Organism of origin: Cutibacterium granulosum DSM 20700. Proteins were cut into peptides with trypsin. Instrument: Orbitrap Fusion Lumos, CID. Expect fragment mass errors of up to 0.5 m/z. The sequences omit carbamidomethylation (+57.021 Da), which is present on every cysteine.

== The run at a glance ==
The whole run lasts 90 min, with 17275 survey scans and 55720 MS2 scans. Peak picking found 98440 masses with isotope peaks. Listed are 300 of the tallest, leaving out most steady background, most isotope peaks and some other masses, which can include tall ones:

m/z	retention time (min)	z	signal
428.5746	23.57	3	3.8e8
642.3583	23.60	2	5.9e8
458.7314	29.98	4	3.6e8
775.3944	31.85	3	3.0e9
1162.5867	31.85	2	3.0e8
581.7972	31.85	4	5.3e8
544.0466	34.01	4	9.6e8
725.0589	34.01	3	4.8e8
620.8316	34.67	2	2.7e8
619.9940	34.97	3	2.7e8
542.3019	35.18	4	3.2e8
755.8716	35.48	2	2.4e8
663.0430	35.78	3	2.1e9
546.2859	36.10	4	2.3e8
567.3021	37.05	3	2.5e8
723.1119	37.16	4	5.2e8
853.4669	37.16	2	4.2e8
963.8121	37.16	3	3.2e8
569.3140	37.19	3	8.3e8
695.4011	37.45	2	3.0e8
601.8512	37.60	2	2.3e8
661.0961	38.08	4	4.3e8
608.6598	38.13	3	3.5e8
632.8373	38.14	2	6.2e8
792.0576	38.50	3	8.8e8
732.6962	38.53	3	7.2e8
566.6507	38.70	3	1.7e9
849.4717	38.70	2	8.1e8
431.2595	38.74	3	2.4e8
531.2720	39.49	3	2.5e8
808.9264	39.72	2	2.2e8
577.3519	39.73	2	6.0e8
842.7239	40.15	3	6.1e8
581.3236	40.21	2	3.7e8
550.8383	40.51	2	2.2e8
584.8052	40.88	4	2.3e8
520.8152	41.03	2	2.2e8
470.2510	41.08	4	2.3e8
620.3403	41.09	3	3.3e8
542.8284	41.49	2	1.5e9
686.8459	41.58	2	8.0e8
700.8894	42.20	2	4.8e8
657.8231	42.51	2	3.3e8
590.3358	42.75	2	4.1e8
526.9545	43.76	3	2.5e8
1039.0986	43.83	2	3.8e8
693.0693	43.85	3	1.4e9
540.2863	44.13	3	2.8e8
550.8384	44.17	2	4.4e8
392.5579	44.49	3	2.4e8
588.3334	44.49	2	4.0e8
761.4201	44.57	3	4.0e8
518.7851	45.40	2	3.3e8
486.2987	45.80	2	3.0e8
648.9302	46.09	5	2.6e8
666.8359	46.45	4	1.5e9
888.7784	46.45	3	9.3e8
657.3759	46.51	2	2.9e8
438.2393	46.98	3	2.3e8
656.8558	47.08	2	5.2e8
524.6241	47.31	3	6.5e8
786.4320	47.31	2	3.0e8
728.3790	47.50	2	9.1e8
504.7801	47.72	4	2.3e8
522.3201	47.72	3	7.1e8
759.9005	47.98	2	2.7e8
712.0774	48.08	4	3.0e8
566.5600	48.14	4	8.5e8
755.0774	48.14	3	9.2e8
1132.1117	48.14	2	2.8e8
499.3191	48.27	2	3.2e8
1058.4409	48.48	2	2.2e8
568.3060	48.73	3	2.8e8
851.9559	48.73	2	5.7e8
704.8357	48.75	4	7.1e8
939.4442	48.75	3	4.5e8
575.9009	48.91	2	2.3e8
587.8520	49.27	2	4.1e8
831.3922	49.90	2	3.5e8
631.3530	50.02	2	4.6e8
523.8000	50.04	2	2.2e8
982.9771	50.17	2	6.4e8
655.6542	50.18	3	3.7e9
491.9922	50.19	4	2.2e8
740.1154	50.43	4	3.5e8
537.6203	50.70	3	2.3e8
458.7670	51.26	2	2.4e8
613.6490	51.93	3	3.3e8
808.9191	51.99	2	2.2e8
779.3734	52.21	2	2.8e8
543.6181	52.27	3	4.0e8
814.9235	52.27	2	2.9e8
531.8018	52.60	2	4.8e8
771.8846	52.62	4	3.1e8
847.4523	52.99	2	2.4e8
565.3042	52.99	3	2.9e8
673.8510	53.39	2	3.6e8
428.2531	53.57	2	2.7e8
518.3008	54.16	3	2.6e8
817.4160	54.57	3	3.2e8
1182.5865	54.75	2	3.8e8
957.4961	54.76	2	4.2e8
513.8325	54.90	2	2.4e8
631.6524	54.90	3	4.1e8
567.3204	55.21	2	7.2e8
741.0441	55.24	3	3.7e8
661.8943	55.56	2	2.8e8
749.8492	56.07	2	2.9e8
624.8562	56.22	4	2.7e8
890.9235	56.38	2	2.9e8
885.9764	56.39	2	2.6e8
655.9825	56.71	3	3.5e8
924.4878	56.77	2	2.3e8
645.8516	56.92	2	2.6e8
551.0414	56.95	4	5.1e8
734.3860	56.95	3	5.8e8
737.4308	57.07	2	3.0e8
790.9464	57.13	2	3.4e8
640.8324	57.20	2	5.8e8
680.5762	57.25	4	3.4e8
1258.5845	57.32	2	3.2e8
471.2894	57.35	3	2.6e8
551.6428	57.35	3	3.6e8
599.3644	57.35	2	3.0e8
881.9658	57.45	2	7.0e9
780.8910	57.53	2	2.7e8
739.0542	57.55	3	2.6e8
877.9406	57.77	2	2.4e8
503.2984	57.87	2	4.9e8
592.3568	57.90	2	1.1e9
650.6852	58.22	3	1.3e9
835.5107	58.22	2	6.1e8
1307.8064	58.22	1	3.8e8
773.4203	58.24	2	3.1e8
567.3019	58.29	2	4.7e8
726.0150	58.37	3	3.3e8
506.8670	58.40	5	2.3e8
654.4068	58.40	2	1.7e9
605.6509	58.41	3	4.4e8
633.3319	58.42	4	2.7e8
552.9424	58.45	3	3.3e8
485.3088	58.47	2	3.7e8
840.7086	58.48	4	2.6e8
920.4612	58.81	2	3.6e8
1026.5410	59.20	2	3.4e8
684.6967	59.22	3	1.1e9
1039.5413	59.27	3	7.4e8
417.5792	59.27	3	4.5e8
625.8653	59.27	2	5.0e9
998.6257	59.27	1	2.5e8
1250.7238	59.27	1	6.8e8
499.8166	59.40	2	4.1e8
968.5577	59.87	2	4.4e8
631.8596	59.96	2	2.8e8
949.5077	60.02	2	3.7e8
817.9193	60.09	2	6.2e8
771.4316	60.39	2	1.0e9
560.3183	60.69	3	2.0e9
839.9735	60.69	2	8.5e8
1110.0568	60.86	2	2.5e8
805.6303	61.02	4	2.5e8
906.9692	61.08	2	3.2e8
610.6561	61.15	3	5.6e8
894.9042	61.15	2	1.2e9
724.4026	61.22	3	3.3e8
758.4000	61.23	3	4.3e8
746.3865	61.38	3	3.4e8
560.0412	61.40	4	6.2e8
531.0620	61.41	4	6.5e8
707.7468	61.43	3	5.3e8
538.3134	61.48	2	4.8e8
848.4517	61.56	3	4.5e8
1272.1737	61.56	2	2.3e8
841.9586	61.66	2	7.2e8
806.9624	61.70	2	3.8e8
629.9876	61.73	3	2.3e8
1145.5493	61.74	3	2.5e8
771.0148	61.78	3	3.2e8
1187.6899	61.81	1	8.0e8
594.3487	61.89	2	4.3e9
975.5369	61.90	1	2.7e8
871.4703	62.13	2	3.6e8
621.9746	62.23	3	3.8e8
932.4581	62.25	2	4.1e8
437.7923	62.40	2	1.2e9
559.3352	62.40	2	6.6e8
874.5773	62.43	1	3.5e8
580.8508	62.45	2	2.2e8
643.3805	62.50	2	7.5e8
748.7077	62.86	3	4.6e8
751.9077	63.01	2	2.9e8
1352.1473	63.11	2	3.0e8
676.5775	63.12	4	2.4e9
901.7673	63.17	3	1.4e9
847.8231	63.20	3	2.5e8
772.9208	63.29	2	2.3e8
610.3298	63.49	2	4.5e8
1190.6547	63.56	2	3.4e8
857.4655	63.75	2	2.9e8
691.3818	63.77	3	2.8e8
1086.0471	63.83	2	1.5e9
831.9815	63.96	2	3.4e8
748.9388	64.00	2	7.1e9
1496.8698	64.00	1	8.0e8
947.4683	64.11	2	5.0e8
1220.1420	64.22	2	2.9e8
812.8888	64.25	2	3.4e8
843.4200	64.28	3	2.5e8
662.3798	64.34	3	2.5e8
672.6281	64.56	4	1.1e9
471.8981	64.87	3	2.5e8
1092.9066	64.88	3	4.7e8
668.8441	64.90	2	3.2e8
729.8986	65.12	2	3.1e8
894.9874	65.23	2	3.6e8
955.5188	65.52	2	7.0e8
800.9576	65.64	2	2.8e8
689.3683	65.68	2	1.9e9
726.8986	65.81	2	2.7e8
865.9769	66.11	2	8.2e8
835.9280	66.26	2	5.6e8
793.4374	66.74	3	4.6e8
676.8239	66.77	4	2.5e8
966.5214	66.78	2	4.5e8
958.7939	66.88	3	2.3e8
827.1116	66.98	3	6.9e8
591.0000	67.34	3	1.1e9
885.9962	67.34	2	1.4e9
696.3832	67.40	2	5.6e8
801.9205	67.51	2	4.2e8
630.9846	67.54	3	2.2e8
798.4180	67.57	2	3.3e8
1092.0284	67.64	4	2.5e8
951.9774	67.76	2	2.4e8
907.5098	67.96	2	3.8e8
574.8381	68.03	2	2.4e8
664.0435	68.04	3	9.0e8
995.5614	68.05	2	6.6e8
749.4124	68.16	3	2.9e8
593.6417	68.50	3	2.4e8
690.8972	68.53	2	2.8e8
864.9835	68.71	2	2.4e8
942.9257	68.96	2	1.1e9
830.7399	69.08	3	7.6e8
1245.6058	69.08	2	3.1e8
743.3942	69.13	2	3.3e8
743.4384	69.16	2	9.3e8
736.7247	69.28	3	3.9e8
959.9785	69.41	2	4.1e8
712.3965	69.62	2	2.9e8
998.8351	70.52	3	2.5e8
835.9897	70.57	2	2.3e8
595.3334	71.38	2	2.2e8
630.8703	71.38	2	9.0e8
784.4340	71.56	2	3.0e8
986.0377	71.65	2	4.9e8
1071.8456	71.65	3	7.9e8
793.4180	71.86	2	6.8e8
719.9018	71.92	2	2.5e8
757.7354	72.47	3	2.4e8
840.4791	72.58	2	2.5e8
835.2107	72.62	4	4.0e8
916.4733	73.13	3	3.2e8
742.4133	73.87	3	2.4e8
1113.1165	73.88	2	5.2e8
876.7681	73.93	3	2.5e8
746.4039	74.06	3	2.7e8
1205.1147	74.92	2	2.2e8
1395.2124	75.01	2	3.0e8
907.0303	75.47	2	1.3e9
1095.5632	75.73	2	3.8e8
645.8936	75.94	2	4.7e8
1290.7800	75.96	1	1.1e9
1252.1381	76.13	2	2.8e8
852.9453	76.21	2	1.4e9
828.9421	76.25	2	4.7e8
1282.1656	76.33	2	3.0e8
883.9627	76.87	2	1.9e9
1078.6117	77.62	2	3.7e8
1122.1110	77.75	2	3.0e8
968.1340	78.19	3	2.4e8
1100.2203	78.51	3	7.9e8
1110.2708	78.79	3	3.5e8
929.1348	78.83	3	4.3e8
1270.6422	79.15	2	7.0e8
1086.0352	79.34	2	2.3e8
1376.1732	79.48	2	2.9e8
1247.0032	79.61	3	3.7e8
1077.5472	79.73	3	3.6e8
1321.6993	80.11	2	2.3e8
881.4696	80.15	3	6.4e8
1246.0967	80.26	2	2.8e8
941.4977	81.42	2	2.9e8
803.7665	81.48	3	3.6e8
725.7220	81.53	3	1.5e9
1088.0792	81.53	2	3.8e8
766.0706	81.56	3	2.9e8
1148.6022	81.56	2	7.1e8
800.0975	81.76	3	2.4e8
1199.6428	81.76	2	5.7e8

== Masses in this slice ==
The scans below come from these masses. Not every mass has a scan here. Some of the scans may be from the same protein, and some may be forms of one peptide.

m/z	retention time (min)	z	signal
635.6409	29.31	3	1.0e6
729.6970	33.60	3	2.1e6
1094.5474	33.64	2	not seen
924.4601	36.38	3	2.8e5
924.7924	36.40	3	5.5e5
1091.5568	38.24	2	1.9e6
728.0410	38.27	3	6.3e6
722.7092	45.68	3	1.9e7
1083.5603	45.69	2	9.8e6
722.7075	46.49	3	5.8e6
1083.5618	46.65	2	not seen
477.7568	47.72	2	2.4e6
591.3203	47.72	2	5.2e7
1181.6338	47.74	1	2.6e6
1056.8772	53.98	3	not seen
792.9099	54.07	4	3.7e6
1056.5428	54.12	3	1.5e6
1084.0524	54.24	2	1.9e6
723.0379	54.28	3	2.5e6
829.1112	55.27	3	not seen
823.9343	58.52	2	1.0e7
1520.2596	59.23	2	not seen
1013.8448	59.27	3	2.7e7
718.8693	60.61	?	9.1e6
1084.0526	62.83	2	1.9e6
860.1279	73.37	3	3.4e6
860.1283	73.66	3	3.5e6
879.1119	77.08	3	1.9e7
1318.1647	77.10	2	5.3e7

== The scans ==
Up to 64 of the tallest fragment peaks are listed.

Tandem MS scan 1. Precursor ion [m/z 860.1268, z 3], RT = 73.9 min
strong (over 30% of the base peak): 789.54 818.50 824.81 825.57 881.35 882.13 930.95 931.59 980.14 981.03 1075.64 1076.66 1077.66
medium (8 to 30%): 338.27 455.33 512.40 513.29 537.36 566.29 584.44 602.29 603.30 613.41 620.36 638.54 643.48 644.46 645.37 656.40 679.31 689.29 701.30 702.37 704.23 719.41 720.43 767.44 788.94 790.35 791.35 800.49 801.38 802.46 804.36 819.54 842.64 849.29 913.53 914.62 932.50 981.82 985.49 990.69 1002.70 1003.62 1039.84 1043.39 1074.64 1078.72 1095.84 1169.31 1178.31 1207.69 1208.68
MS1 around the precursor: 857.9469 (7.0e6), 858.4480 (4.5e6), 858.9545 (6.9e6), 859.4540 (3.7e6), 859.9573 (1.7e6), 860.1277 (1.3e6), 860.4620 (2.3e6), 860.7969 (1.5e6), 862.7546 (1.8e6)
What each peak is:
m/z 788.94: y15++
m/z 824.81: y16++ +A
m/z 881.35: y17++ +I
m/z 930.95: y18++ +V
m/z 980.14: y19++ +V
m/z 620.36: b5
m/z 719.41: b6 +V
m/z 818.50: b7 +V
m/z 931.59: b8 +I
m/z 1002.70: b9 +A
m/z 602.29: b5-H2O
m/z 800.49: b7-H2O
m/z 913.53: b8-H2O
m/z 819.54: b7 isotope
m/z 932.50: b8 isotope
Best hit: EIFTEVVIAPGYEDGALEILSGKK
Probability correct: 90%

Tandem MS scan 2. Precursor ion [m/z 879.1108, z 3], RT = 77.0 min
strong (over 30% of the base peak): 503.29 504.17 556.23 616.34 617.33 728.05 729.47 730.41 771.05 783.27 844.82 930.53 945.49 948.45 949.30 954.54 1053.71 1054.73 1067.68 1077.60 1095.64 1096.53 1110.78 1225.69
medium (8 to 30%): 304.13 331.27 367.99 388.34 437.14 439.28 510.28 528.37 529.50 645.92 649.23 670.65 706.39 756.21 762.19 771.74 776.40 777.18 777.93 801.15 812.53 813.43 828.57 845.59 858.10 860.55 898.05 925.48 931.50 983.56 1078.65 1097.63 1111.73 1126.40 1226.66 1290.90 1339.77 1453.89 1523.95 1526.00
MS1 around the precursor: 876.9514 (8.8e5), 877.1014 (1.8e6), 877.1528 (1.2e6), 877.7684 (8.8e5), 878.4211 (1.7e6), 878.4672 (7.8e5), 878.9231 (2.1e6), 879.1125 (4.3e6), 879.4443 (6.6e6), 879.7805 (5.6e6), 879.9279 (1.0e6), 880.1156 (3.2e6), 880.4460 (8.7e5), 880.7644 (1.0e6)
What each peak is:
m/z 331.27: y3 +GVR
m/z 388.34: y4 +G
m/z 503.29: y5 +D
m/z 616.34: y6 +I
m/z 729.47: y7 +L
m/z 828.57: y8 +V
m/z 1053.71: y10 +PQ
m/z 1110.78: y11 +G
m/z 1225.69: y12 +D
m/z 649.23: y13++ +A
m/z 771.05: y15++ +PF
m/z 844.82: y16++ +F
m/z 1054.73: y20++
m/z 528.37: b7
m/z 948.45: b11
m/z 1095.64: b12 +F
m/z 1339.77: b14 +PF
m/z 670.65: b14++
m/z 762.19: y15-H2O++
m/z 439.28: b6-H2O
m/z 510.28: b7-H2O
m/z 617.33: y6 isotope
m/z 949.30: b11 isotope
m/z 1096.53: b12 isotope
m/z 1111.73: y11 isotope
m/z 1226.66: y12 isotope
Best hit: AAGSVAASDAFFPFADGPQVLIDGGVR
Probability correct: 99%

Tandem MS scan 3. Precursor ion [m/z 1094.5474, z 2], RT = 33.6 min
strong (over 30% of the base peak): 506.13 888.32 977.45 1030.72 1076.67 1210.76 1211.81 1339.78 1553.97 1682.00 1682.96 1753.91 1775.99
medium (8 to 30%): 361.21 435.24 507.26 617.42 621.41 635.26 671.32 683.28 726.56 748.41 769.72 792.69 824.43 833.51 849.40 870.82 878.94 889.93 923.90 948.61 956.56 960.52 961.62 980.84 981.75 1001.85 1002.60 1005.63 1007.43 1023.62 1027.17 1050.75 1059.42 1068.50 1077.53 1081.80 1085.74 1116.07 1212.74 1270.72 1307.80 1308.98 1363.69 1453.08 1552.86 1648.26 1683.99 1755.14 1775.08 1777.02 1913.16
What each peak is:
m/z 435.24: y3 +CQK
m/z 506.13: y4 +A
m/z 635.26: y5 +E
m/z 748.41: y6 +I
m/z 849.40: y7 +T
m/z 977.45: y8 +Q
m/z 1363.69: y11 +RDD
m/z 1775.08: y16
m/z 888.32: y16++
m/z 824.43: b9
m/z 1210.76: b12 +RDD
m/z 1552.86: b15 +QTI
m/z 1682.00: b16 +E
m/z 1913.16: b18 +AC
m/z 960.52: y8-NH3
m/z 683.28: a8
m/z 507.26: y4 isotope
m/z 1211.81: b12 isotope
m/z 1682.96: b16 isotope
Best hit: AIVEPGGSIRDDQTIEACQK at M+1
Probability correct: 98%

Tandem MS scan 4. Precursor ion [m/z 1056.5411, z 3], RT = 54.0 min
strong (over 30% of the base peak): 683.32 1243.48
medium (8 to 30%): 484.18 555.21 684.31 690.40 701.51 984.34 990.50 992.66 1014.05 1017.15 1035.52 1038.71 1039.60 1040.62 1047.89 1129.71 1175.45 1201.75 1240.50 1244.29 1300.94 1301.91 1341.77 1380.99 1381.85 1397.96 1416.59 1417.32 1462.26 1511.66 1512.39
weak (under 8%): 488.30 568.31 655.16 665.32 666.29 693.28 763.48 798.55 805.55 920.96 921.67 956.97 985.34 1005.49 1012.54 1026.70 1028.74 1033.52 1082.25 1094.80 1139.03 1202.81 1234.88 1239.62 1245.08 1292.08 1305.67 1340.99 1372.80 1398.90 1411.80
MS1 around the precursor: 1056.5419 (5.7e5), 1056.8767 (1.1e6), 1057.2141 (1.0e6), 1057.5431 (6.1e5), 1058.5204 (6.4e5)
What each peak is:
m/z 488.30: y4
m/z 690.40: y6 +MA
m/z 1005.49: y9 +SVE
m/z 1201.75: y11 +PV
m/z 956.97: y18++
m/z 1094.80: y21++ +AFG
m/z 1243.48: y24++ +PLS
m/z 1300.94: y25++ +D
m/z 1380.99: y26++ +C
m/z 920.96: y26+++
m/z 1416.59: y27++ +A
m/z 990.50: y28+++ +H
m/z 1014.05: y29+++ +A
m/z 568.31: b5
m/z 683.32: b6 +D
m/z 1411.80: b14
m/z 798.55: b16++ +IA
m/z 1082.25: b21++
m/z 1175.45: b23++ +SV
m/z 1239.62: b24++ +E
m/z 1340.99: b26++ +MA
m/z 1397.96: b27++ +N
m/z 665.32: b6-H2O
m/z 666.29: b6-NH3
m/z 1033.52: b10-H2O
m/z 984.34: b19++ or y28-H2O+++
m/z 684.31: b6 isotope
m/z 1202.81: y11 isotope
Best hit: KAHACDPLSAFGGVIATNRPVSVEMANQVK
Probability correct: 99%

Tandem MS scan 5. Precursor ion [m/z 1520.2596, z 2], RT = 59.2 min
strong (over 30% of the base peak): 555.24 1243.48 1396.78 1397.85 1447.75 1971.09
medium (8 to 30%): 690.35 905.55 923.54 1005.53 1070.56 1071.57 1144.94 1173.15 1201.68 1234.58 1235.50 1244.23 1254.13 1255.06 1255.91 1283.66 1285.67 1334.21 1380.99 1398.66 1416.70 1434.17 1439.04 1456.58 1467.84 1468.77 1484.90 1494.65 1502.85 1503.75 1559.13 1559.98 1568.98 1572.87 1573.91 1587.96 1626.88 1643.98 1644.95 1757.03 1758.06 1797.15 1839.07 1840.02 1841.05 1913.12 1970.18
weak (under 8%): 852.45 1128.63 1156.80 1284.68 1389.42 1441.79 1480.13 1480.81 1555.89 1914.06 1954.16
Against scan 4, this peptide measures about 128.10 Da lighter. Recurring here: scan 4's y6, y9, y11, y24++ and y26++. Moved by the same mass: scan 4's b6 to 555.24 (b5 here), b14 to 1283.66 (b13 here).
What each peak is:
m/z 690.35: y6
m/z 1005.53: y9 +SVE
m/z 1201.68: y11 +PV
m/z 1572.87: y14 +TNR
m/z 1643.98: y15 +A
m/z 1757.03: y16 +I
m/z 1913.12: y18 +GV
m/z 1970.18: y19 +G
m/z 1243.48: y24++
m/z 1380.99: y26++ +CD
m/z 1484.90: y28++ +HA
m/z 555.24: b5
m/z 852.45: b8 +PLS
m/z 923.54: b9 +A
m/z 1070.56: b10 +F
m/z 1283.66: b13 +GGV
m/z 1396.78: b14 +I
m/z 1467.84: b15 +A
m/z 1568.98: b16 +T
m/z 1397.85: b27++
m/z 1555.89: y14-NH3
m/z 1626.88: y15-NH3
m/z 905.55: b9-H2O
m/z 1156.80: a12
m/z 1839.07: b18 or y17-NH3
m/z 1284.68: b13 isotope
m/z 1573.91: y14 isotope
m/z 1644.95: y15 isotope
m/z 1758.06: y16 isotope
m/z 1914.06: y18 isotope
Best hit: AHACDPLSAFGGVIATNRPVSVEMANQVK
Probability correct: 99%

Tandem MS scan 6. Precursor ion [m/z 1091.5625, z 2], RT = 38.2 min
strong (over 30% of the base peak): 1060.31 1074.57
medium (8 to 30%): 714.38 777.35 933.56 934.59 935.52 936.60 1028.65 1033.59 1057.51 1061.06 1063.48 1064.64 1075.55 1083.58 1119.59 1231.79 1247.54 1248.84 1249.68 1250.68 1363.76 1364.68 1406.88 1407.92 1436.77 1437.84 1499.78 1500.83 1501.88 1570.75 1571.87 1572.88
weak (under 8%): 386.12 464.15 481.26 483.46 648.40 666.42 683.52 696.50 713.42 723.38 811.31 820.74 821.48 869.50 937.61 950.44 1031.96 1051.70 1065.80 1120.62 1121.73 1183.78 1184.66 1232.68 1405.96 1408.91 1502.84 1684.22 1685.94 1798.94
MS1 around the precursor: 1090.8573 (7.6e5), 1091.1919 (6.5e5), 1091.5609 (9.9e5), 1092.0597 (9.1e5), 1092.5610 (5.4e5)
What each peak is:
m/z 777.35: y7
m/z 933.56: y9 +GV
m/z 1119.59: y11 +SV
m/z 1247.54: y13 +GA
m/z 1499.78: y15 +HD
m/z 1570.75: y16 +A
m/z 386.12: b4
m/z 683.52: b7 +LLA
m/z 935.52: b9 +HD
m/z 1063.48: b11 +GA
m/z 1249.68: b13 +SV
m/z 481.26: b5-H2O
m/z 666.42: b7-NH3
m/z 1231.79: b13-H2O
m/z 936.60: b9 isotope
m/z 1120.62: y11 isotope
m/z 1250.68: b13 isotope
Best hit: SNAILLAHDGASVGVGM(ox)GQVNR
Probability correct: 90%

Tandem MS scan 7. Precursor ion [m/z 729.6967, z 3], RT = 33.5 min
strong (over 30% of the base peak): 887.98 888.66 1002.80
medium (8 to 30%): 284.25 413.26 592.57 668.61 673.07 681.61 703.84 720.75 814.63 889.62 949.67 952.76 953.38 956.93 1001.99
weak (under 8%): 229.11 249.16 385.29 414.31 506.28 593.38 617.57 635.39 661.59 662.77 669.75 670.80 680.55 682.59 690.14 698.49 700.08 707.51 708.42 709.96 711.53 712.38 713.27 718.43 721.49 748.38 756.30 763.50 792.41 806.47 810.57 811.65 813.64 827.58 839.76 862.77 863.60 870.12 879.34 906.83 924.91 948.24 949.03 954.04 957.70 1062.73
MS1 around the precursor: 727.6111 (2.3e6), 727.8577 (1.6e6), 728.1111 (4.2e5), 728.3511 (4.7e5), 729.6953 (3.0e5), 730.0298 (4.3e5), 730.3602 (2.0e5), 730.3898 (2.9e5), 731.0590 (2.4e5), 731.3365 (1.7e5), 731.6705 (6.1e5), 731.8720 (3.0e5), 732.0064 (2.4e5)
What each peak is:
m/z 506.28: y4
m/z 635.39: y5 +E
m/z 748.38: y6 +I
m/z 887.98: y16++
m/z 592.57: y16+++
m/z 952.76: y17++ +E
m/z 1001.99: y18++ +V
m/z 668.61: y18+++
m/z 284.25: b3 +AIV
m/z 413.26: b4 +E
m/z 720.75: b14++
m/z 956.93: b18++
m/z 806.47: b9-H2O
m/z 414.31: b4 isotope
Best hit: AIVEPGGSIRDDQTIEACQK
Probability correct: 99%

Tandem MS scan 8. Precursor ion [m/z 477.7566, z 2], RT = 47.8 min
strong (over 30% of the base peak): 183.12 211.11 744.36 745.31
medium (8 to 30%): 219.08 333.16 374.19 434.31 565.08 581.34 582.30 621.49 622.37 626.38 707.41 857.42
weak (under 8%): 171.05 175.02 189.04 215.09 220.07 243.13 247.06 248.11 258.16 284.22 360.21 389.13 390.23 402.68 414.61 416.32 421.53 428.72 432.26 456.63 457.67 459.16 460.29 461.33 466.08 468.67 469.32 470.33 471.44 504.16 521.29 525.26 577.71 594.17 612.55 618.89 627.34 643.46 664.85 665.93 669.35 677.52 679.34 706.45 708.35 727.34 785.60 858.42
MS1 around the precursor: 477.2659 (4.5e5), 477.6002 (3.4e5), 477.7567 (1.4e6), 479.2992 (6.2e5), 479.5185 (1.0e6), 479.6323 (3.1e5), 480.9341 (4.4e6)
What each peak is:
m/z 333.16: y3 +GTR
m/z 434.31: y4 +T
m/z 581.34: y5 +F
m/z 744.36: y6 +Y
m/z 857.42: y7 +L
m/z 211.11: b2 +PL
m/z 374.19: b3 +Y
m/z 521.29: b4 +F
m/z 622.37: b5 +T
m/z 679.34: b6 +G
m/z 258.16: y2-H2O
m/z 416.32: y4-H2O
m/z 727.34: y6-NH3
m/z 183.12: a2
m/z 582.30: y5 isotope
m/z 745.31: y6 isotope
m/z 858.42: y7 isotope
Best hit: PLYFTGTR
Probability correct: 99%

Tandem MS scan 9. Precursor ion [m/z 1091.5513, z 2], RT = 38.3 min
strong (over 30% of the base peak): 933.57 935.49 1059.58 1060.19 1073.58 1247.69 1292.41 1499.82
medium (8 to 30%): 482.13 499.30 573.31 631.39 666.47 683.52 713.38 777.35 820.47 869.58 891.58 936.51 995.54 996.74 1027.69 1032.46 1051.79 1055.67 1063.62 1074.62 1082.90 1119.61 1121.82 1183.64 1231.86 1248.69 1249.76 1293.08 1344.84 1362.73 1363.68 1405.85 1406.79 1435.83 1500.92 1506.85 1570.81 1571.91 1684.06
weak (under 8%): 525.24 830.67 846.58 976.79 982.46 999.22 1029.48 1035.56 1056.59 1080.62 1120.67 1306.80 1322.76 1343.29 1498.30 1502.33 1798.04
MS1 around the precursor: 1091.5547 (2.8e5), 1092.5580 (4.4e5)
Same precursor as scan 6 and at about the same time. The peaks in common include scan 6's b11, b13, y7, y9, y11, y13, y15 and y16.
What each peak is:
m/z 573.31: y5
m/z 777.35: y7 +GM(ox)
m/z 933.57: y9 +GV
m/z 1032.46: y10 +V
m/z 1119.61: y11 +S
m/z 1247.69: y13 +GA
m/z 1362.73: y14 +D
m/z 1499.82: y15 +H
m/z 1570.81: y16 +A
m/z 683.52: b7
m/z 820.47: b8 +H
m/z 935.49: b9 +D
m/z 1063.62: b11 +GA
m/z 1249.76: b13 +SV
m/z 1306.80: b14 +G
m/z 1405.85: b15 +V
m/z 666.47: b7-NH3
m/z 1035.56: a11
m/z 499.30: b5 or y4-NH3
m/z 1082.90: parent-H2O++
m/z 936.51: b9 isotope
m/z 1120.67: y11 isotope
m/z 1248.69: y13 isotope
m/z 1363.68: y14 isotope
m/z 1406.79: b15 isotope
m/z 1500.92: y15 isotope
m/z 1571.91: y16 isotope
Best hit: SNAILLAHDGASVGVGM(ox)GQVNR
Probability correct: 90%

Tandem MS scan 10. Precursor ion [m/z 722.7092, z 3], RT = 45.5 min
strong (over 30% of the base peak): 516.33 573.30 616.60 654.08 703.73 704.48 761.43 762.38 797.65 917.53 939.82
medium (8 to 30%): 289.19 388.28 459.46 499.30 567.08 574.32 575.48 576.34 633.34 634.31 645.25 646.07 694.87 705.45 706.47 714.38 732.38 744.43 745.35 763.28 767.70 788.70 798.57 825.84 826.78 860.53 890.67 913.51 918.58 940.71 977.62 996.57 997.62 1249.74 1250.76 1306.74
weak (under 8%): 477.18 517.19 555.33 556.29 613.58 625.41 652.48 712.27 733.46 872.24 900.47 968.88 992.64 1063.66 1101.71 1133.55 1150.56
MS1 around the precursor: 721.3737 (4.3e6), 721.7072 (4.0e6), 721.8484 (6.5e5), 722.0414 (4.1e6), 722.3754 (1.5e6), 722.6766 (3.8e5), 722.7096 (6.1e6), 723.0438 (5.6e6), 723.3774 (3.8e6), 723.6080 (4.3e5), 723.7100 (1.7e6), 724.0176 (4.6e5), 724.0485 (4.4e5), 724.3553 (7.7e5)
Compared with scan 9, the neutral mass is about 15.98 Da lighter. Recurring here: scan 9's b11, b13, b14 and y5. Moved by the same mass: that scan's y7 to 761.43, y9 to 917.53.
What each peak is:
m/z 289.19: y2 +NR
m/z 388.28: y3 +V
m/z 516.33: y4 +Q
m/z 573.30: y5 +G
m/z 704.48: y6 +M
m/z 761.43: y7 +G
m/z 860.53: y8 +V
m/z 917.53: y9 +G
m/z 616.60: y13++
m/z 499.30: b5
m/z 992.64: b10
m/z 1063.66: b11 +A
m/z 1150.56: b12 +S
m/z 1249.74: b13 +V
m/z 625.41: b13++
m/z 1306.74: b14 +G
m/z 654.08: b14++
m/z 703.73: b15++ +V
m/z 732.38: b16++ +G
m/z 797.65: b17++ +M
m/z 939.82: b20++ +GQV
m/z 996.57: b21++ +N
m/z 555.33: y5-H2O
m/z 556.29: y5-NH3
m/z 744.43: y7-NH3
m/z 900.47: y9-NH3
m/z 1133.55: b12-NH3
m/z 459.46: y9++ or b9-H2O++
m/z 694.87: b15-NH3++ or b15-H2O++
m/z 517.19: y4 isotope
m/z 574.32: y5 isotope
m/z 705.45: y6 isotope
m/z 745.35: y7-NH3 isotope
m/z 762.38: y7 isotope
m/z 918.58: y9 isotope
Best hit: SNAILLAHDGASVGVGMGQVNR
Probability correct: 99%

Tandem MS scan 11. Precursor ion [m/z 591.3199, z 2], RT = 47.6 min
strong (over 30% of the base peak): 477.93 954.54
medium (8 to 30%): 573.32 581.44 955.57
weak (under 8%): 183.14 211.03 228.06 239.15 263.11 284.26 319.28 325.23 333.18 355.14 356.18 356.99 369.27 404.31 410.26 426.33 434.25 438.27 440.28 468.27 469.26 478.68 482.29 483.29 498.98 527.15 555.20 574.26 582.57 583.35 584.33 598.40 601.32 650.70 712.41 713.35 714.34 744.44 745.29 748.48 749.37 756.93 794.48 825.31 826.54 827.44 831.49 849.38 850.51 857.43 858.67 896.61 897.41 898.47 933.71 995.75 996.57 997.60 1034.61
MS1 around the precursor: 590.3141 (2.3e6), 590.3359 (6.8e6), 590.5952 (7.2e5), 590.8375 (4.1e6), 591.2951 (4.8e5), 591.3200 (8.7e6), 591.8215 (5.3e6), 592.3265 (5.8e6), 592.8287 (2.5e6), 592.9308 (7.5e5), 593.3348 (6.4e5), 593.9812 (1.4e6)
Relative to scan 8, the neutral mass is about 227.13 Da heavier. The two peak together, so the shorter may have broken off the longer in the ion source. Shared peaks include scan 8's y3, y4, y5 and y6. Shifted by that mass: scan 8's b2 to 438.27 (b5 here), b3 to 601.32 (b6 here), b4 to 748.48 (b7 here), b5 to 849.38 (b8 here).
What each peak is:
m/z 333.18: y3 +GTR
m/z 434.25: y4 +T
m/z 581.44: y5 +F
m/z 744.44: y6 +Y
m/z 954.54: y8 +PL
m/z 477.93: y8++
m/z 228.06: b3 +AGV
m/z 438.27: b5 +PL
m/z 601.32: b6 +Y
m/z 748.48: b7 +F
m/z 849.38: b8 +T
m/z 573.32: a6
m/z 582.57: y5 isotope
m/z 745.29: y6 isotope
m/z 955.57: y8 isotope
Best hit: AGVPLYFTGTR
Probability correct: 99%

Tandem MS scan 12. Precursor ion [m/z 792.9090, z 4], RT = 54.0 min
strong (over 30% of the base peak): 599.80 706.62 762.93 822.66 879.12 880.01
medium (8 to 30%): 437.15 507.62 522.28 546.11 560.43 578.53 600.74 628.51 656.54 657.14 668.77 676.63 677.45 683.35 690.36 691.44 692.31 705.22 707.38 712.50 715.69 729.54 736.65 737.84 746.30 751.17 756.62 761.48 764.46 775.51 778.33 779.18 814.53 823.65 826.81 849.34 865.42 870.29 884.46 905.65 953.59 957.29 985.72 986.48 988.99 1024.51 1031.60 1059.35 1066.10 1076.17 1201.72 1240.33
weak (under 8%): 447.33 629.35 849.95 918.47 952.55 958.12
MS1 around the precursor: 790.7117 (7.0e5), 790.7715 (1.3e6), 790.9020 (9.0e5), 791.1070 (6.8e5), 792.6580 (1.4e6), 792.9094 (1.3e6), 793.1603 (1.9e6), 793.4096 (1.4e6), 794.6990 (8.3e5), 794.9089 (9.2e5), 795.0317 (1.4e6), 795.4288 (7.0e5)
What each peak is:
m/z 690.36: y6
m/z 918.47: y8 +VE
m/z 1201.72: y11 +PVS
m/z 822.66: y15++
m/z 879.12: y16++ +I
m/z 957.29: y18++ +GV
m/z 985.72: y19++ +G
m/z 1059.35: y20++ +F
m/z 683.35: b6
m/z 447.33: b8++ +PL
m/z 599.80: b11++ +SAF
m/z 628.51: b12++ +G
m/z 762.93: b15++ +GVI
m/z 952.55: a9
m/z 706.62: y20+++ or b14++
Best hit: KAHACDPLSAFGGVIATNRPVSVEMANQVK at M+1
Probability correct: 85%
Other candidates: another sequence or form, 15%

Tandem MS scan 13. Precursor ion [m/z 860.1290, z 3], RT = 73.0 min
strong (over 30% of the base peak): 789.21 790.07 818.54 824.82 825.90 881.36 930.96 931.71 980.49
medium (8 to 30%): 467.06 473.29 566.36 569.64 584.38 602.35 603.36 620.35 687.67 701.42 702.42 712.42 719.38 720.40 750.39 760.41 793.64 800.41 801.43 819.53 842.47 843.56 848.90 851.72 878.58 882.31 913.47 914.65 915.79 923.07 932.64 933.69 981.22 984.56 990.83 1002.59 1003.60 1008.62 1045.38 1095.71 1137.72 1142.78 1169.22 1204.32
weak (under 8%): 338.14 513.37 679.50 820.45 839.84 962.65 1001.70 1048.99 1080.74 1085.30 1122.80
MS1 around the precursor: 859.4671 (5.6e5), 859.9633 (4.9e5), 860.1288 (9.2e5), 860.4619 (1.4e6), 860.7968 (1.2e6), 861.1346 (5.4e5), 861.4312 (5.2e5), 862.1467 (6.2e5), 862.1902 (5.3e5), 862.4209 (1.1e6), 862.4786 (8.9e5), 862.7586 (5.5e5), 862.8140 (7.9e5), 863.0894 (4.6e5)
Same precursor as scan 1. Recurring here: scan 1's b7, b8, b9, y15++, y16++, y17++, y18++ and y19++.
What each peak is:
m/z 789.21: y15++
m/z 824.82: y16++ +A
m/z 881.36: y17++ +I
m/z 930.96: y18++ +V
m/z 980.49: y19++ +V
m/z 620.35: b5
m/z 719.38: b6 +V
m/z 818.54: b7 +V
m/z 931.71: b8 +I
m/z 1002.59: b9 +A
m/z 1080.74: b20++
m/z 473.29: b4-H2O
m/z 602.35: b5-H2O
m/z 701.42: b6-H2O
m/z 800.41: b7-H2O
m/z 913.47: b8-H2O
m/z 984.56: b9-H2O
m/z 702.42: b6-H2O isotope
m/z 720.40: b6 isotope
m/z 819.53: b7 isotope
m/z 914.65: b8-H2O isotope
m/z 932.64: b8 isotope
Best hit: EIFTEVVIAPGYEDGALEILSGKK
Probability correct: 60%
Other candidates: another sequence or form, 40%

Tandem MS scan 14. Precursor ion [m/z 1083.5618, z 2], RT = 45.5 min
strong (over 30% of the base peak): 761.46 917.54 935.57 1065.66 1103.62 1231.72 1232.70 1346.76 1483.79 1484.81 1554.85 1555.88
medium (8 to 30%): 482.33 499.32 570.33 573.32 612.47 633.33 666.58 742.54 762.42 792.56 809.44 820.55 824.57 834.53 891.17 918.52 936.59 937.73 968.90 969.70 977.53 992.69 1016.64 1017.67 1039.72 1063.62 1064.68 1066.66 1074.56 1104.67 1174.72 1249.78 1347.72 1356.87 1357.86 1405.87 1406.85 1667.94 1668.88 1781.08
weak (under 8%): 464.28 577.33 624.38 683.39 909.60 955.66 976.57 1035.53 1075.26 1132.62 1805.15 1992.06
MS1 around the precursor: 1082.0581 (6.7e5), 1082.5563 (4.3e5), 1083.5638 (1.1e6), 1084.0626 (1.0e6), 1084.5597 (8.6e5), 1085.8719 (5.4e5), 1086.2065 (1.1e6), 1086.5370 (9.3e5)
Same neutral mass as scan 10, in a different charge state and at about the same time. Shared peaks include that scan's b10, b11, b13, y5, y7 and y9.
What each peak is:
m/z 573.32: y5
m/z 761.46: y7 +GM
m/z 917.54: y9 +GV
m/z 1016.64: y10 +V
m/z 1103.62: y11 +S
m/z 1174.72: y12 +A
m/z 1231.72: y13 +G
m/z 1346.76: y14 +D
m/z 1483.79: y15 +H
m/z 742.54: y15++
m/z 1554.85: y16 +A
m/z 1667.94: y17 +L
m/z 834.53: y17++
m/z 1781.08: y18 +L
m/z 891.17: y18++
m/z 612.47: b6
m/z 683.39: b7 +A
m/z 820.55: b8 +H
m/z 935.57: b9 +D
m/z 992.69: b10 +G
m/z 1063.62: b11 +A
m/z 1249.78: b13 +SV
m/z 1405.87: b15 +GV
m/z 1992.06: b21
m/z 482.33: b5-NH3
m/z 666.58: b7-NH3
m/z 1132.62: b12-H2O
m/z 792.56: a8
m/z 1035.53: a11
m/z 499.32: b5 or y4-NH3
m/z 1074.56: parent-H2O++
m/z 762.42: y7 isotope
m/z 936.59: b9 isotope
m/z 1017.67: y10 isotope
m/z 1064.68: b11 isotope
m/z 1104.67: y11 isotope
m/z 1232.70: y13 isotope
m/z 1347.72: y14 isotope
m/z 1406.85: b15 isotope
m/z 1484.81: y15 isotope
m/z 1555.88: y16 isotope
m/z 1668.88: y17 isotope
Best hit: SNAILLAHDGASVGVGMGQVNR
Probability correct: 99%

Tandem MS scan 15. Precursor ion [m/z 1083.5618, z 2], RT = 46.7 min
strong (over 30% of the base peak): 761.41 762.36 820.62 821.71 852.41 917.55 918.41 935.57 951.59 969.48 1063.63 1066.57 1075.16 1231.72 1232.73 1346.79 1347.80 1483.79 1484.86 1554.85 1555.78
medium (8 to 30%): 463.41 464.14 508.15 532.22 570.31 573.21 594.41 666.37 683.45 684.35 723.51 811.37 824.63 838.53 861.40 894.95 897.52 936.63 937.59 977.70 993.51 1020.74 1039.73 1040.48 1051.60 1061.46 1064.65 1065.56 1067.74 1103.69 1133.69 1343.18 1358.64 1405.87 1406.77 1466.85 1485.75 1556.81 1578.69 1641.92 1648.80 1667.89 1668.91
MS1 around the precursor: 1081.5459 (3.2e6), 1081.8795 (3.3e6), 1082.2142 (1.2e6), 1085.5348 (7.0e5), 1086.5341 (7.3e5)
Same precursor as scan 14. Recurring here: that scan's y7, y9, y11, y13, y14, y15, y16 and y17.
What each peak is:
m/z 761.41: y7
m/z 917.55: y9 +GV
m/z 1103.69: y11 +SV
m/z 1231.72: y13 +GA
m/z 1346.79: y14 +D
m/z 1483.79: y15 +H
m/z 1554.85: y16 +A
m/z 1667.89: y17 +L
m/z 683.45: b7
m/z 820.62: b8 +H
m/z 935.57: b9 +D
m/z 1063.63: b11 +GA
m/z 1405.87: b15
m/z 594.41: b6-H2O
m/z 666.37: b7-NH3
m/z 1133.69: b12-NH3
m/z 762.36: y7 isotope
m/z 918.41: y9 isotope
m/z 1064.65: b11 isotope
m/z 1232.73: y13 isotope
m/z 1406.77: b15 isotope
m/z 1484.86: y15 isotope
m/z 1555.78: y16 isotope
m/z 1668.91: y17 isotope
Best hit: SNAILLAHDGASVGVGMGQVNR
Probability correct: 90%

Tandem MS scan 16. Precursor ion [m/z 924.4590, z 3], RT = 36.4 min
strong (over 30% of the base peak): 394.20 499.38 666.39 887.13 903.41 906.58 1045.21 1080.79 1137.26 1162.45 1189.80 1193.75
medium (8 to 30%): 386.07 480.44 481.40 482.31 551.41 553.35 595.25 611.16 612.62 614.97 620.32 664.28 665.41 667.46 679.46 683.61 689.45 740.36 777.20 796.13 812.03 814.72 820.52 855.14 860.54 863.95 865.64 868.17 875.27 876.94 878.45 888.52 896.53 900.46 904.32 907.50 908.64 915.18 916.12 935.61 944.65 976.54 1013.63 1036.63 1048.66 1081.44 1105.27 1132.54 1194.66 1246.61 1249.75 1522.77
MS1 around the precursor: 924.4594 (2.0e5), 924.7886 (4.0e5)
Relative to scan 6, the neutral mass is about 589.24 Da heavier. The peaks in common include scan 6's b9 and b13. Shifted by that mass: that scan's y9 to 1522.77 (y14 here).
What each peak is:
m/z 394.20: y3 +SCK
m/z 878.45: y7
m/z 553.35: y9++ +QV
m/z 1162.45: y10 +G
m/z 1522.77: y14
m/z 855.14: y16++ +SV
m/z 976.54: y19++ +DGA
m/z 1045.21: y20++ +H
m/z 1080.79: y21++ +A
m/z 1137.26: y22++ +L
m/z 1193.75: y23++ +L
m/z 499.38: b5
m/z 820.52: b8 +LAH
m/z 935.61: b9 +D
m/z 1249.75: b13
m/z 1189.80: b24++
m/z 481.40: b5-H2O
m/z 482.31: b5-NH3
m/z 1132.54: b12-H2O or b23++
Best hit: SNAILLAHDGASVGVGM(ox)GQVNRVDSCK
Probability correct: 99%

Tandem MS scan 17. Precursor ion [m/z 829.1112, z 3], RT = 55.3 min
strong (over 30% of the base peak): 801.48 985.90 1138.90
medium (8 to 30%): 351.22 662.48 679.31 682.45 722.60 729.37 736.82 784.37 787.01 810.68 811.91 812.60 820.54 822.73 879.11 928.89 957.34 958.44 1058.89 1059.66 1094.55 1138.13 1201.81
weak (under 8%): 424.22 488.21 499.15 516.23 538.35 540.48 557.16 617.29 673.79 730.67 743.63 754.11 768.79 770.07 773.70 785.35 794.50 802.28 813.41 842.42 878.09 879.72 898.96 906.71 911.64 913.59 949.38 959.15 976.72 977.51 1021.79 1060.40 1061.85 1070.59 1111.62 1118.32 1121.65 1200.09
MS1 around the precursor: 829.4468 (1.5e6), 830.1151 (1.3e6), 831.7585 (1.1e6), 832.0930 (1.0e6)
Against scan 5, this peptide measures about 554.19 Da lighter. Recurring here: that scan's y11. Moved by the same mass: scan 5's b10 to 516.23 (b5 here), b13 to 729.37 (b8 here), b14 to 842.42 (b9 here), b15 to 913.59 (b10 here).
What each peak is:
m/z 1201.81: y11
m/z 679.31: y12++ +R
m/z 736.82: y13++ +N
m/z 787.01: y14++ +T
m/z 822.73: y15++ +A
m/z 879.11: y16++ +I
m/z 928.89: y17++ +V
m/z 957.34: y18++ +G
m/z 985.90: y19++ +G
m/z 1058.89: y20++ +F
m/z 1094.55: y21++ +A
m/z 1138.13: y22++ +S
m/z 516.23: b5
m/z 729.37: b8 +GGV
m/z 842.42: b9 +I
m/z 913.59: b10 +A
m/z 784.37: b16++
m/z 801.48: y7-H2O
m/z 351.22: b4-H2O
m/z 682.45: b14-H2O++
Best hit: PLSAFGGVIATNRPVSVEMANQVK
Probability correct: 99%

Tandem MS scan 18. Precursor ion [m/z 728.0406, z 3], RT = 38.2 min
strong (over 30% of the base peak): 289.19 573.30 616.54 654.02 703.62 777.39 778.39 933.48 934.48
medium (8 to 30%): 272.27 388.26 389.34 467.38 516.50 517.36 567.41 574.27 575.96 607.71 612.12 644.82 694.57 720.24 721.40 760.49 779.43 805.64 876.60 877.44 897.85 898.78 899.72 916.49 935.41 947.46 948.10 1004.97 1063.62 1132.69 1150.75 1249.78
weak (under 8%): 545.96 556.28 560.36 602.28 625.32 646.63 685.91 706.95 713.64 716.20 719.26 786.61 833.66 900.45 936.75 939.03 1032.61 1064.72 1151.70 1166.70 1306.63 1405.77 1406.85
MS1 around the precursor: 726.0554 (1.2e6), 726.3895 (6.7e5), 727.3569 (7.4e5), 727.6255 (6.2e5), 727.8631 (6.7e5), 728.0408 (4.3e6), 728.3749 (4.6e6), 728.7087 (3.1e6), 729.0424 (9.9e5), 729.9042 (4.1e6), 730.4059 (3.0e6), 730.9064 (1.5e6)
The same neutral mass as scan 6, at another charge and at about the same time. Shared peaks include that scan's b11, b13, y7 and y9.
What each peak is:
m/z 289.19: y2 +NR
m/z 388.26: y3 +V
m/z 573.30: y5 +GQ
m/z 720.24: y6 +M(ox)
m/z 777.39: y7 +G
m/z 876.60: y8 +V
m/z 933.48: y9 +G
m/z 467.38: y9++
m/z 1032.61: y10 +V
m/z 560.36: y11++ +S
m/z 1063.62: b11
m/z 1150.75: b12 +S
m/z 575.96: b12++
m/z 1249.78: b13 +V
m/z 625.32: b13++
m/z 1306.63: b14 +G
m/z 654.02: b14++
m/z 1405.77: b15 +V
m/z 703.62: b15++
m/z 805.64: b17++ +GM(ox)
m/z 897.85: b19++ +GQ
m/z 947.46: b20++ +V
m/z 1004.97: b21++ +N
m/z 916.49: y9-NH3
m/z 616.54: b13-H2O++
m/z 644.82: b14-H2O++
m/z 694.57: b15-H2O++
m/z 574.27: y5 isotope
m/z 721.40: y6 isotope
m/z 778.39: y7 isotope
m/z 877.44: y8 isotope
m/z 934.48: y9 isotope
m/z 1064.72: b11 isotope
m/z 1151.70: b12 isotope
Best hit: SNAILLAHDGASVGVGM(ox)GQVNR
Probability correct: 98%

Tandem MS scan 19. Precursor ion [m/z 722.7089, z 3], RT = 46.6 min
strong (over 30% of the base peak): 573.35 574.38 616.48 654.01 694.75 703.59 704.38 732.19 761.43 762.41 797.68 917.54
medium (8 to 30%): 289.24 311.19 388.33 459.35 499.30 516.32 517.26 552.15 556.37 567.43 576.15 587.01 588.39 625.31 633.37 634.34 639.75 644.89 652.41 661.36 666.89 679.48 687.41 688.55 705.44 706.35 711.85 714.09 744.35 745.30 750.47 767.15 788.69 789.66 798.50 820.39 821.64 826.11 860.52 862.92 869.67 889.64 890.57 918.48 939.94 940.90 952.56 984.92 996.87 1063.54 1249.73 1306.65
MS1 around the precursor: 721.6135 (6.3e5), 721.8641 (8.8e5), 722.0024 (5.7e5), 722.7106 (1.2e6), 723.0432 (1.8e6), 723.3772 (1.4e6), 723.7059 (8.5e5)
The same precursor as scan 10. Shared peaks include scan 10's y3, y4, y5, y6, y7, y8, y9 and y13++.
What each peak is:
m/z 289.24: y2 +NR
m/z 388.33: y3 +V
m/z 516.32: y4 +Q
m/z 573.35: y5 +G
m/z 704.38: y6 +M
m/z 761.43: y7 +G
m/z 860.52: y8 +V
m/z 917.54: y9 +G
m/z 616.48: y13++
m/z 820.39: b8
m/z 1063.54: b11 +DGA
m/z 576.15: b12++ +S
m/z 1249.73: b13 +V
m/z 625.31: b13++
m/z 1306.65: b14 +G
m/z 654.01: b14++
m/z 703.59: b15++ +V
m/z 732.19: b16++ +G
m/z 797.68: b17++ +M
m/z 826.11: b18++ +G
m/z 996.87: b21++ +QVN
m/z 556.37: y5-NH3
m/z 687.41: y6-NH3
m/z 644.89: b14-H2O++
m/z 788.69: b17-H2O++
m/z 459.35: y9++ or b9-H2O++
m/z 499.30: b5 or y4-NH3
m/z 517.26: y4 isotope
m/z 574.38: y5 isotope
m/z 705.44: y6 isotope
m/z 762.41: y7 isotope
Best hit: SNAILLAHDGASVGVGMGQVNR
Probability correct: 99%

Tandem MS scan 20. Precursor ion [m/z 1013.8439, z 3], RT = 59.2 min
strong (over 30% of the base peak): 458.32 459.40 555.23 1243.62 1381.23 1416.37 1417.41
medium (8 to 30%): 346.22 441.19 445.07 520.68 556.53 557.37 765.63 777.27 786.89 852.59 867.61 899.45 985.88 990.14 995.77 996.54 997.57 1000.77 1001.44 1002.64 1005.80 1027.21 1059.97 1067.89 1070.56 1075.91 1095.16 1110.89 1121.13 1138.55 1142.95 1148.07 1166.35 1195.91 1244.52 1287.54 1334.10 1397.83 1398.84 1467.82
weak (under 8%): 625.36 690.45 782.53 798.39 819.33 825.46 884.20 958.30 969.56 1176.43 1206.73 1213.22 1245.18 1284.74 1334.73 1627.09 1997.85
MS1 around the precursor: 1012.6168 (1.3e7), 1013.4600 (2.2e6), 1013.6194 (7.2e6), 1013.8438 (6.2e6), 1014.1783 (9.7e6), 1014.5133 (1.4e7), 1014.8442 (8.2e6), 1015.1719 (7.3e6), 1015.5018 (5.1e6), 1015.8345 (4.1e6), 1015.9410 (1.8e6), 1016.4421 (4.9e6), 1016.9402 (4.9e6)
Same neutral mass as scan 5, at another charge and at about the same time. Shared peaks include that scan's b5, b8, b10, b15, b27++, y6, y9 and y24++.
What each peak is:
m/z 690.45: y6
m/z 819.33: y7 +E
m/z 1005.80: y9 +SV
m/z 786.89: y14++
m/z 985.88: y19++
m/z 1138.55: y22++ +SAF
m/z 1243.62: y24++ +PL
m/z 867.61: y25+++ +D
m/z 1416.37: y27++ +AC
m/z 555.23: b5
m/z 765.63: b7 +PL
m/z 852.59: b8 +S
m/z 1070.56: b10 +AF
m/z 1467.82: b15
m/z 1334.10: b26++
m/z 1397.83: b27++ +Q
Best hit: AHACDPLSAFGGVIATNRPVSVEMANQVK
Probability correct: 90%

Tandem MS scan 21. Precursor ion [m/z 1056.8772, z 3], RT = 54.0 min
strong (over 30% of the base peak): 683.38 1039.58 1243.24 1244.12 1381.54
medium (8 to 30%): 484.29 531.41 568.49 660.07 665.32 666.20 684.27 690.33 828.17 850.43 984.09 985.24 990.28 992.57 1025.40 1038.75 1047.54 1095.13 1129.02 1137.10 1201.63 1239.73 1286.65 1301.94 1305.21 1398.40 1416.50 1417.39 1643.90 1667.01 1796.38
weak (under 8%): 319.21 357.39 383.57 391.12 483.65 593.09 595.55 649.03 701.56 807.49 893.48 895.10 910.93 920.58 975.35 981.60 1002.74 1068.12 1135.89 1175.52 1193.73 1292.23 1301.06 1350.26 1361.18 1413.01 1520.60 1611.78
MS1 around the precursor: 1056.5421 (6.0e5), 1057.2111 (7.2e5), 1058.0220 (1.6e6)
What each peak is:
m/z 690.33: y6
m/z 1201.63: y11
m/z 1643.90: y15
m/z 1243.24: y24++
m/z 1301.06: y25++ +D
m/z 1416.50: y27++ +AC
m/z 990.28: y28+++ +H
m/z 1520.60: y29++ +A
m/z 568.49: b5
m/z 683.38: b6 +D
m/z 893.48: b8 +PL
m/z 984.09: b19++
m/z 1175.52: b23++
m/z 1239.73: b24++ +E
m/z 1305.21: b25++ +M
m/z 357.39: y3-NH3
m/z 319.21: b3-H2O
m/z 665.32: b6-H2O
m/z 684.27: b6 isotope
Best hit: KAHACDPLSAFGGVIATNRPVSVEMANQVK at M+1
Probability correct: 90%

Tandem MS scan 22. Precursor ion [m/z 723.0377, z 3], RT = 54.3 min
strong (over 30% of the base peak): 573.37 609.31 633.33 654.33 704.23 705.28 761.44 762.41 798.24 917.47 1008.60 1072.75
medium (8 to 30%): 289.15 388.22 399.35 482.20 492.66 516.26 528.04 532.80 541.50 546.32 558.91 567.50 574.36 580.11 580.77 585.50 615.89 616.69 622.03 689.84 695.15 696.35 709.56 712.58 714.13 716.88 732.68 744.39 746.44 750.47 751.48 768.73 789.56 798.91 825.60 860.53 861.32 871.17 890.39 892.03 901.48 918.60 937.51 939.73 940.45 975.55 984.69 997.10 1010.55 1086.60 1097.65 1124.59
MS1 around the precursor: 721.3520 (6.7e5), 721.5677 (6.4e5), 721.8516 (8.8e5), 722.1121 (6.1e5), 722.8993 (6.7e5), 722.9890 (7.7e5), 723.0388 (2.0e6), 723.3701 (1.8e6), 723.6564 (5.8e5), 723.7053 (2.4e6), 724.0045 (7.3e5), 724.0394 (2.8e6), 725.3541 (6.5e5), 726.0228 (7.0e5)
Against scan 14, this peptide measures about 0.98 Da heavier. Shared peaks include that scan's y5, y7 and y9.
What each peak is:
m/z 289.15: y2 +NR
m/z 388.22: y3 +V
m/z 516.26: y4 +Q
m/z 573.37: y5 +G
m/z 761.44: y7 +GM
m/z 860.53: y8 +V
m/z 917.47: y9 +G
m/z 532.80: b11++
m/z 654.33: b14++ +SVG
m/z 732.68: b16++ +VG
m/z 798.24: b17++ +M
m/z 890.39: b19++ +GQ
m/z 997.10: b21++ +VN
m/z 744.39: y7-NH3
m/z 1086.60: y11-NH3
m/z 975.55: b10-H2O
m/z 567.50: b12-H2O++
m/z 704.23: b15++ or y6
m/z 574.36: y5 isotope
m/z 762.41: y7 isotope
m/z 918.60: y9 isotope
Best hit: SN(deam)AILLAHDGASVGVGMGQVNR
Probability correct: 90%

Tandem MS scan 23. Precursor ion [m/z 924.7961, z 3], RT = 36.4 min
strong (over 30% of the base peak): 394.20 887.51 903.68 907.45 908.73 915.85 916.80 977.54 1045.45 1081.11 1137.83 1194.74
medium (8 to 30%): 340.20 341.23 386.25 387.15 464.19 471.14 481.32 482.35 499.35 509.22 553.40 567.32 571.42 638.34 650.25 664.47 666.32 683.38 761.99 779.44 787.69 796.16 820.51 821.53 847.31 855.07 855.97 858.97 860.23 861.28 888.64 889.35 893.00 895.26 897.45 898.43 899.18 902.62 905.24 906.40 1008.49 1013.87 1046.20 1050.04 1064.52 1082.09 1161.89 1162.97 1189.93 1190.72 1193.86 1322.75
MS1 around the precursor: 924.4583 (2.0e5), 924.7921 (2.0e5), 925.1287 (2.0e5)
What each peak is:
m/z 394.20: y3 +SCK
m/z 509.22: y4 +D
m/z 977.54: y8
m/z 553.40: y9++ +Q
m/z 761.99: y14++
m/z 855.07: y16++ +SV
m/z 1045.45: y20++
m/z 1193.86: y23++ +LLA
m/z 386.25: b4
m/z 499.35: b5 +L
m/z 683.38: b7 +LA
m/z 820.51: b8 +H
m/z 1189.93: b24++
m/z 481.32: b5-H2O
m/z 482.35: b5-NH3
Best hit: SNAILLAHDGASVGVGM(ox)GQVNRVDSCK at M+1
Probability correct: 50%
Other candidates: SNAILLAHDGASVGVGM(ox)GQ(deam)VNRVDSCK, 35%; SNAILLAHDGASVGVGM(ox)GQVN(deam)RVDSCK, 5%

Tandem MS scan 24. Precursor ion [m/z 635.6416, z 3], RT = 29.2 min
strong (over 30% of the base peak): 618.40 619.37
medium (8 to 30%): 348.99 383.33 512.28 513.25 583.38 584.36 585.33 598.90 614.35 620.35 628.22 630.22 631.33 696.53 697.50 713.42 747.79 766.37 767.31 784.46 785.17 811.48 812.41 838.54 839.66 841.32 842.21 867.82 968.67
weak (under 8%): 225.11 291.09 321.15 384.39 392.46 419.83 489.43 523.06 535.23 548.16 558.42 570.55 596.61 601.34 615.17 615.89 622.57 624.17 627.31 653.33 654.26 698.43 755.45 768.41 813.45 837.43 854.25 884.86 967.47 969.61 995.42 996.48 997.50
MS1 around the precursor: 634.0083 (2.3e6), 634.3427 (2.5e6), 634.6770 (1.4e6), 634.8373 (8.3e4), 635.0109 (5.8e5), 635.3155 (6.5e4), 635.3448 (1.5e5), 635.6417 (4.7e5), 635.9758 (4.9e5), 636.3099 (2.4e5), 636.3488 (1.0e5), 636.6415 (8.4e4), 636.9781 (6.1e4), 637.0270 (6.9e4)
What each peak is:
m/z 383.33: y3 +AHR
m/z 512.28: y4 +E
m/z 583.38: y5 +A
m/z 696.53: y6 +I
m/z 348.99: y6++
m/z 811.48: y7 +D
m/z 967.47: y9 +GV
m/z 570.55: y11++ +AT
m/z 841.32: y16++
m/z 225.11: b2 +HS
m/z 653.33: b6
m/z 766.37: b7 +I
m/z 837.43: b8 +A
m/z 995.42: b10 +TG
m/z 321.15: b3-H2O
Best hit: HSNPCGIATGVDIAEAHR
Probability correct: 99%

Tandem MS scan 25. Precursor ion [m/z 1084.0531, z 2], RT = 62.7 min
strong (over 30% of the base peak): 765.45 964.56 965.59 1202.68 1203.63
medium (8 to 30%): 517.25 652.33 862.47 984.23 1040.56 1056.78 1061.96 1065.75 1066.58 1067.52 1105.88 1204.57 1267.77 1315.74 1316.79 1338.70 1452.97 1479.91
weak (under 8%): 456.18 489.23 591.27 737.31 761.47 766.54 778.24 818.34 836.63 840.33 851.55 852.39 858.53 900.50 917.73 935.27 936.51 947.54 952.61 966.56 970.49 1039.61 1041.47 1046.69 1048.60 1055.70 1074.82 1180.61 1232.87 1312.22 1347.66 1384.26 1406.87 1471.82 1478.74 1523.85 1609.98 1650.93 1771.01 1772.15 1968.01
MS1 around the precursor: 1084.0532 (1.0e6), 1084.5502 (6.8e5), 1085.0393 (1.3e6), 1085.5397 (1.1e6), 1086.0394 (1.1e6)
What each peak is: nothing assigned
Best hit: no confident match

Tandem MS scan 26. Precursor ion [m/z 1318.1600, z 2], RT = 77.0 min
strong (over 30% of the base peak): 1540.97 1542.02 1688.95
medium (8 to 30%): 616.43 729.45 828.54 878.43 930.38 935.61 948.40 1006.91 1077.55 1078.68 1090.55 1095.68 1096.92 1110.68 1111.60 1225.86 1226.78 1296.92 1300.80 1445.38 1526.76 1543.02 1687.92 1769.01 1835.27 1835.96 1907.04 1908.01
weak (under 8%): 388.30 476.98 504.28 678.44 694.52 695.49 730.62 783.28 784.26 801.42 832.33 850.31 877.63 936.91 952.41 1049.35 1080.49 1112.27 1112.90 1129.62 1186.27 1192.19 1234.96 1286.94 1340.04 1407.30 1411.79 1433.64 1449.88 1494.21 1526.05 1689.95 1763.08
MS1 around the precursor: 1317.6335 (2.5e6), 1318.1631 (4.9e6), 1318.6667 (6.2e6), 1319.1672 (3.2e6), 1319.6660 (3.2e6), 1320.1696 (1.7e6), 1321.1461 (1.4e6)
The same neutral mass as scan 2, in a different charge state and at about the same time. The peaks in common include that scan's b11, b12, y4, y6, y7, y8, y11 and y12.
What each peak is:
m/z 388.30: y4
m/z 616.43: y6 +ID
m/z 729.45: y7 +L
m/z 828.54: y8 +V
m/z 1110.68: y11 +GPQ
m/z 1225.86: y12 +D
m/z 1296.92: y13 +A
m/z 1540.97: y15 +PF
m/z 1687.92: y16 +F
m/z 1835.27: y17 +F
m/z 801.42: b10
m/z 948.40: b11 +F
m/z 1095.68: b12 +F
m/z 1907.04: b20
m/z 783.28: b10-H2O
m/z 930.38: b11-H2O
m/z 1077.55: b12-H2O
m/z 1078.68: b12-H2O isotope
m/z 1111.60: y11 isotope
m/z 1226.78: y12 isotope
m/z 1542.02: y15 isotope
m/z 1908.01: b20 isotope
Best hit: AAGSVAASDAFFPFADGPQVLIDGGVR
Probability correct: 90%

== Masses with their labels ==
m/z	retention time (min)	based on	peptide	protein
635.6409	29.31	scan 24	HSNPCGIATGVDIAEAHR	purH
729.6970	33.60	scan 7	AIVEPGGSIRDDQTIEACQK	purH
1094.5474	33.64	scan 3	AIVEPGGSIRDDQTIEACQK at M+1	purH
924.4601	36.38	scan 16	SNAILLAHDGASVGVGM(ox)GQVNRVDSCK	purH
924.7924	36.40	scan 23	SNAILLAHDGASVGVGM(ox)GQVNRVDSCK at M+1 (uncertain)	purH
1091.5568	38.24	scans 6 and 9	SNAILLAHDGASVGVGM(ox)GQVNR	purH
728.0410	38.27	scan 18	SNAILLAHDGASVGVGM(ox)GQVNR	purH
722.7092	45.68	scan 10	SNAILLAHDGASVGVGMGQVNR	purH
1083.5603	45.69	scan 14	SNAILLAHDGASVGVGMGQVNR	purH
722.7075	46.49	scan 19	SNAILLAHDGASVGVGMGQVNR	purH
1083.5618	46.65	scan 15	SNAILLAHDGASVGVGMGQVNR	purH
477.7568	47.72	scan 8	PLYFTGTR	purH
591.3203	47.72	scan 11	AGVPLYFTGTR	purH
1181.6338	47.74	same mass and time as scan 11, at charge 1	AGVPLYFTGTR	purH
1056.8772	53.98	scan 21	KAHACDPLSAFGGVIATNRPVSVEMANQVK at M+1	purH
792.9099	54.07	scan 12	KAHACDPLSAFGGVIATNRPVSVEMANQVK at M+1	purH
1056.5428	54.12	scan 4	KAHACDPLSAFGGVIATNRPVSVEMANQVK	purH
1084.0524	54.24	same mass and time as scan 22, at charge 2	SN(deam)AILLAHDGASVGVGMGQVNR	purH
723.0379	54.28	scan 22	SN(deam)AILLAHDGASVGVGMGQVNR	purH
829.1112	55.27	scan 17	PLSAFGGVIATNRPVSVEMANQVK	purH
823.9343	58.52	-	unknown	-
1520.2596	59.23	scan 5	AHACDPLSAFGGVIATNRPVSVEMANQVK	purH
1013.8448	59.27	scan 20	AHACDPLSAFGGVIATNRPVSVEMANQVK	purH
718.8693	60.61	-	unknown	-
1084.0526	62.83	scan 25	unknown	-
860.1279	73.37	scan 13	EIFTEVVIAPGYEDGALEILSGKK (uncertain)	purH, if the peptide is right
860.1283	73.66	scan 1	EIFTEVVIAPGYEDGALEILSGKK	purH
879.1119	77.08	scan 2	AAGSVAASDAFFPFADGPQVLIDGGVR	purH
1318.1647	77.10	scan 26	AAGSVAASDAFFPFADGPQVLIDGGVR	purH

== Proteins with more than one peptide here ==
- Scans 1, 2, 3, 4, 5, 6, 7, 8, 9, 10, 11, 12, 14, 15, 16, 17, 18, 19, 20, 21, 22, 23, 24 and 26: 11 peptides of Bifunctional purine biosynthesis protein PurH (purH, U1F9S8). These scans cover residues 277-348, 418-444 and 454-511 of its 515 residues. Scan 13 may belong here too.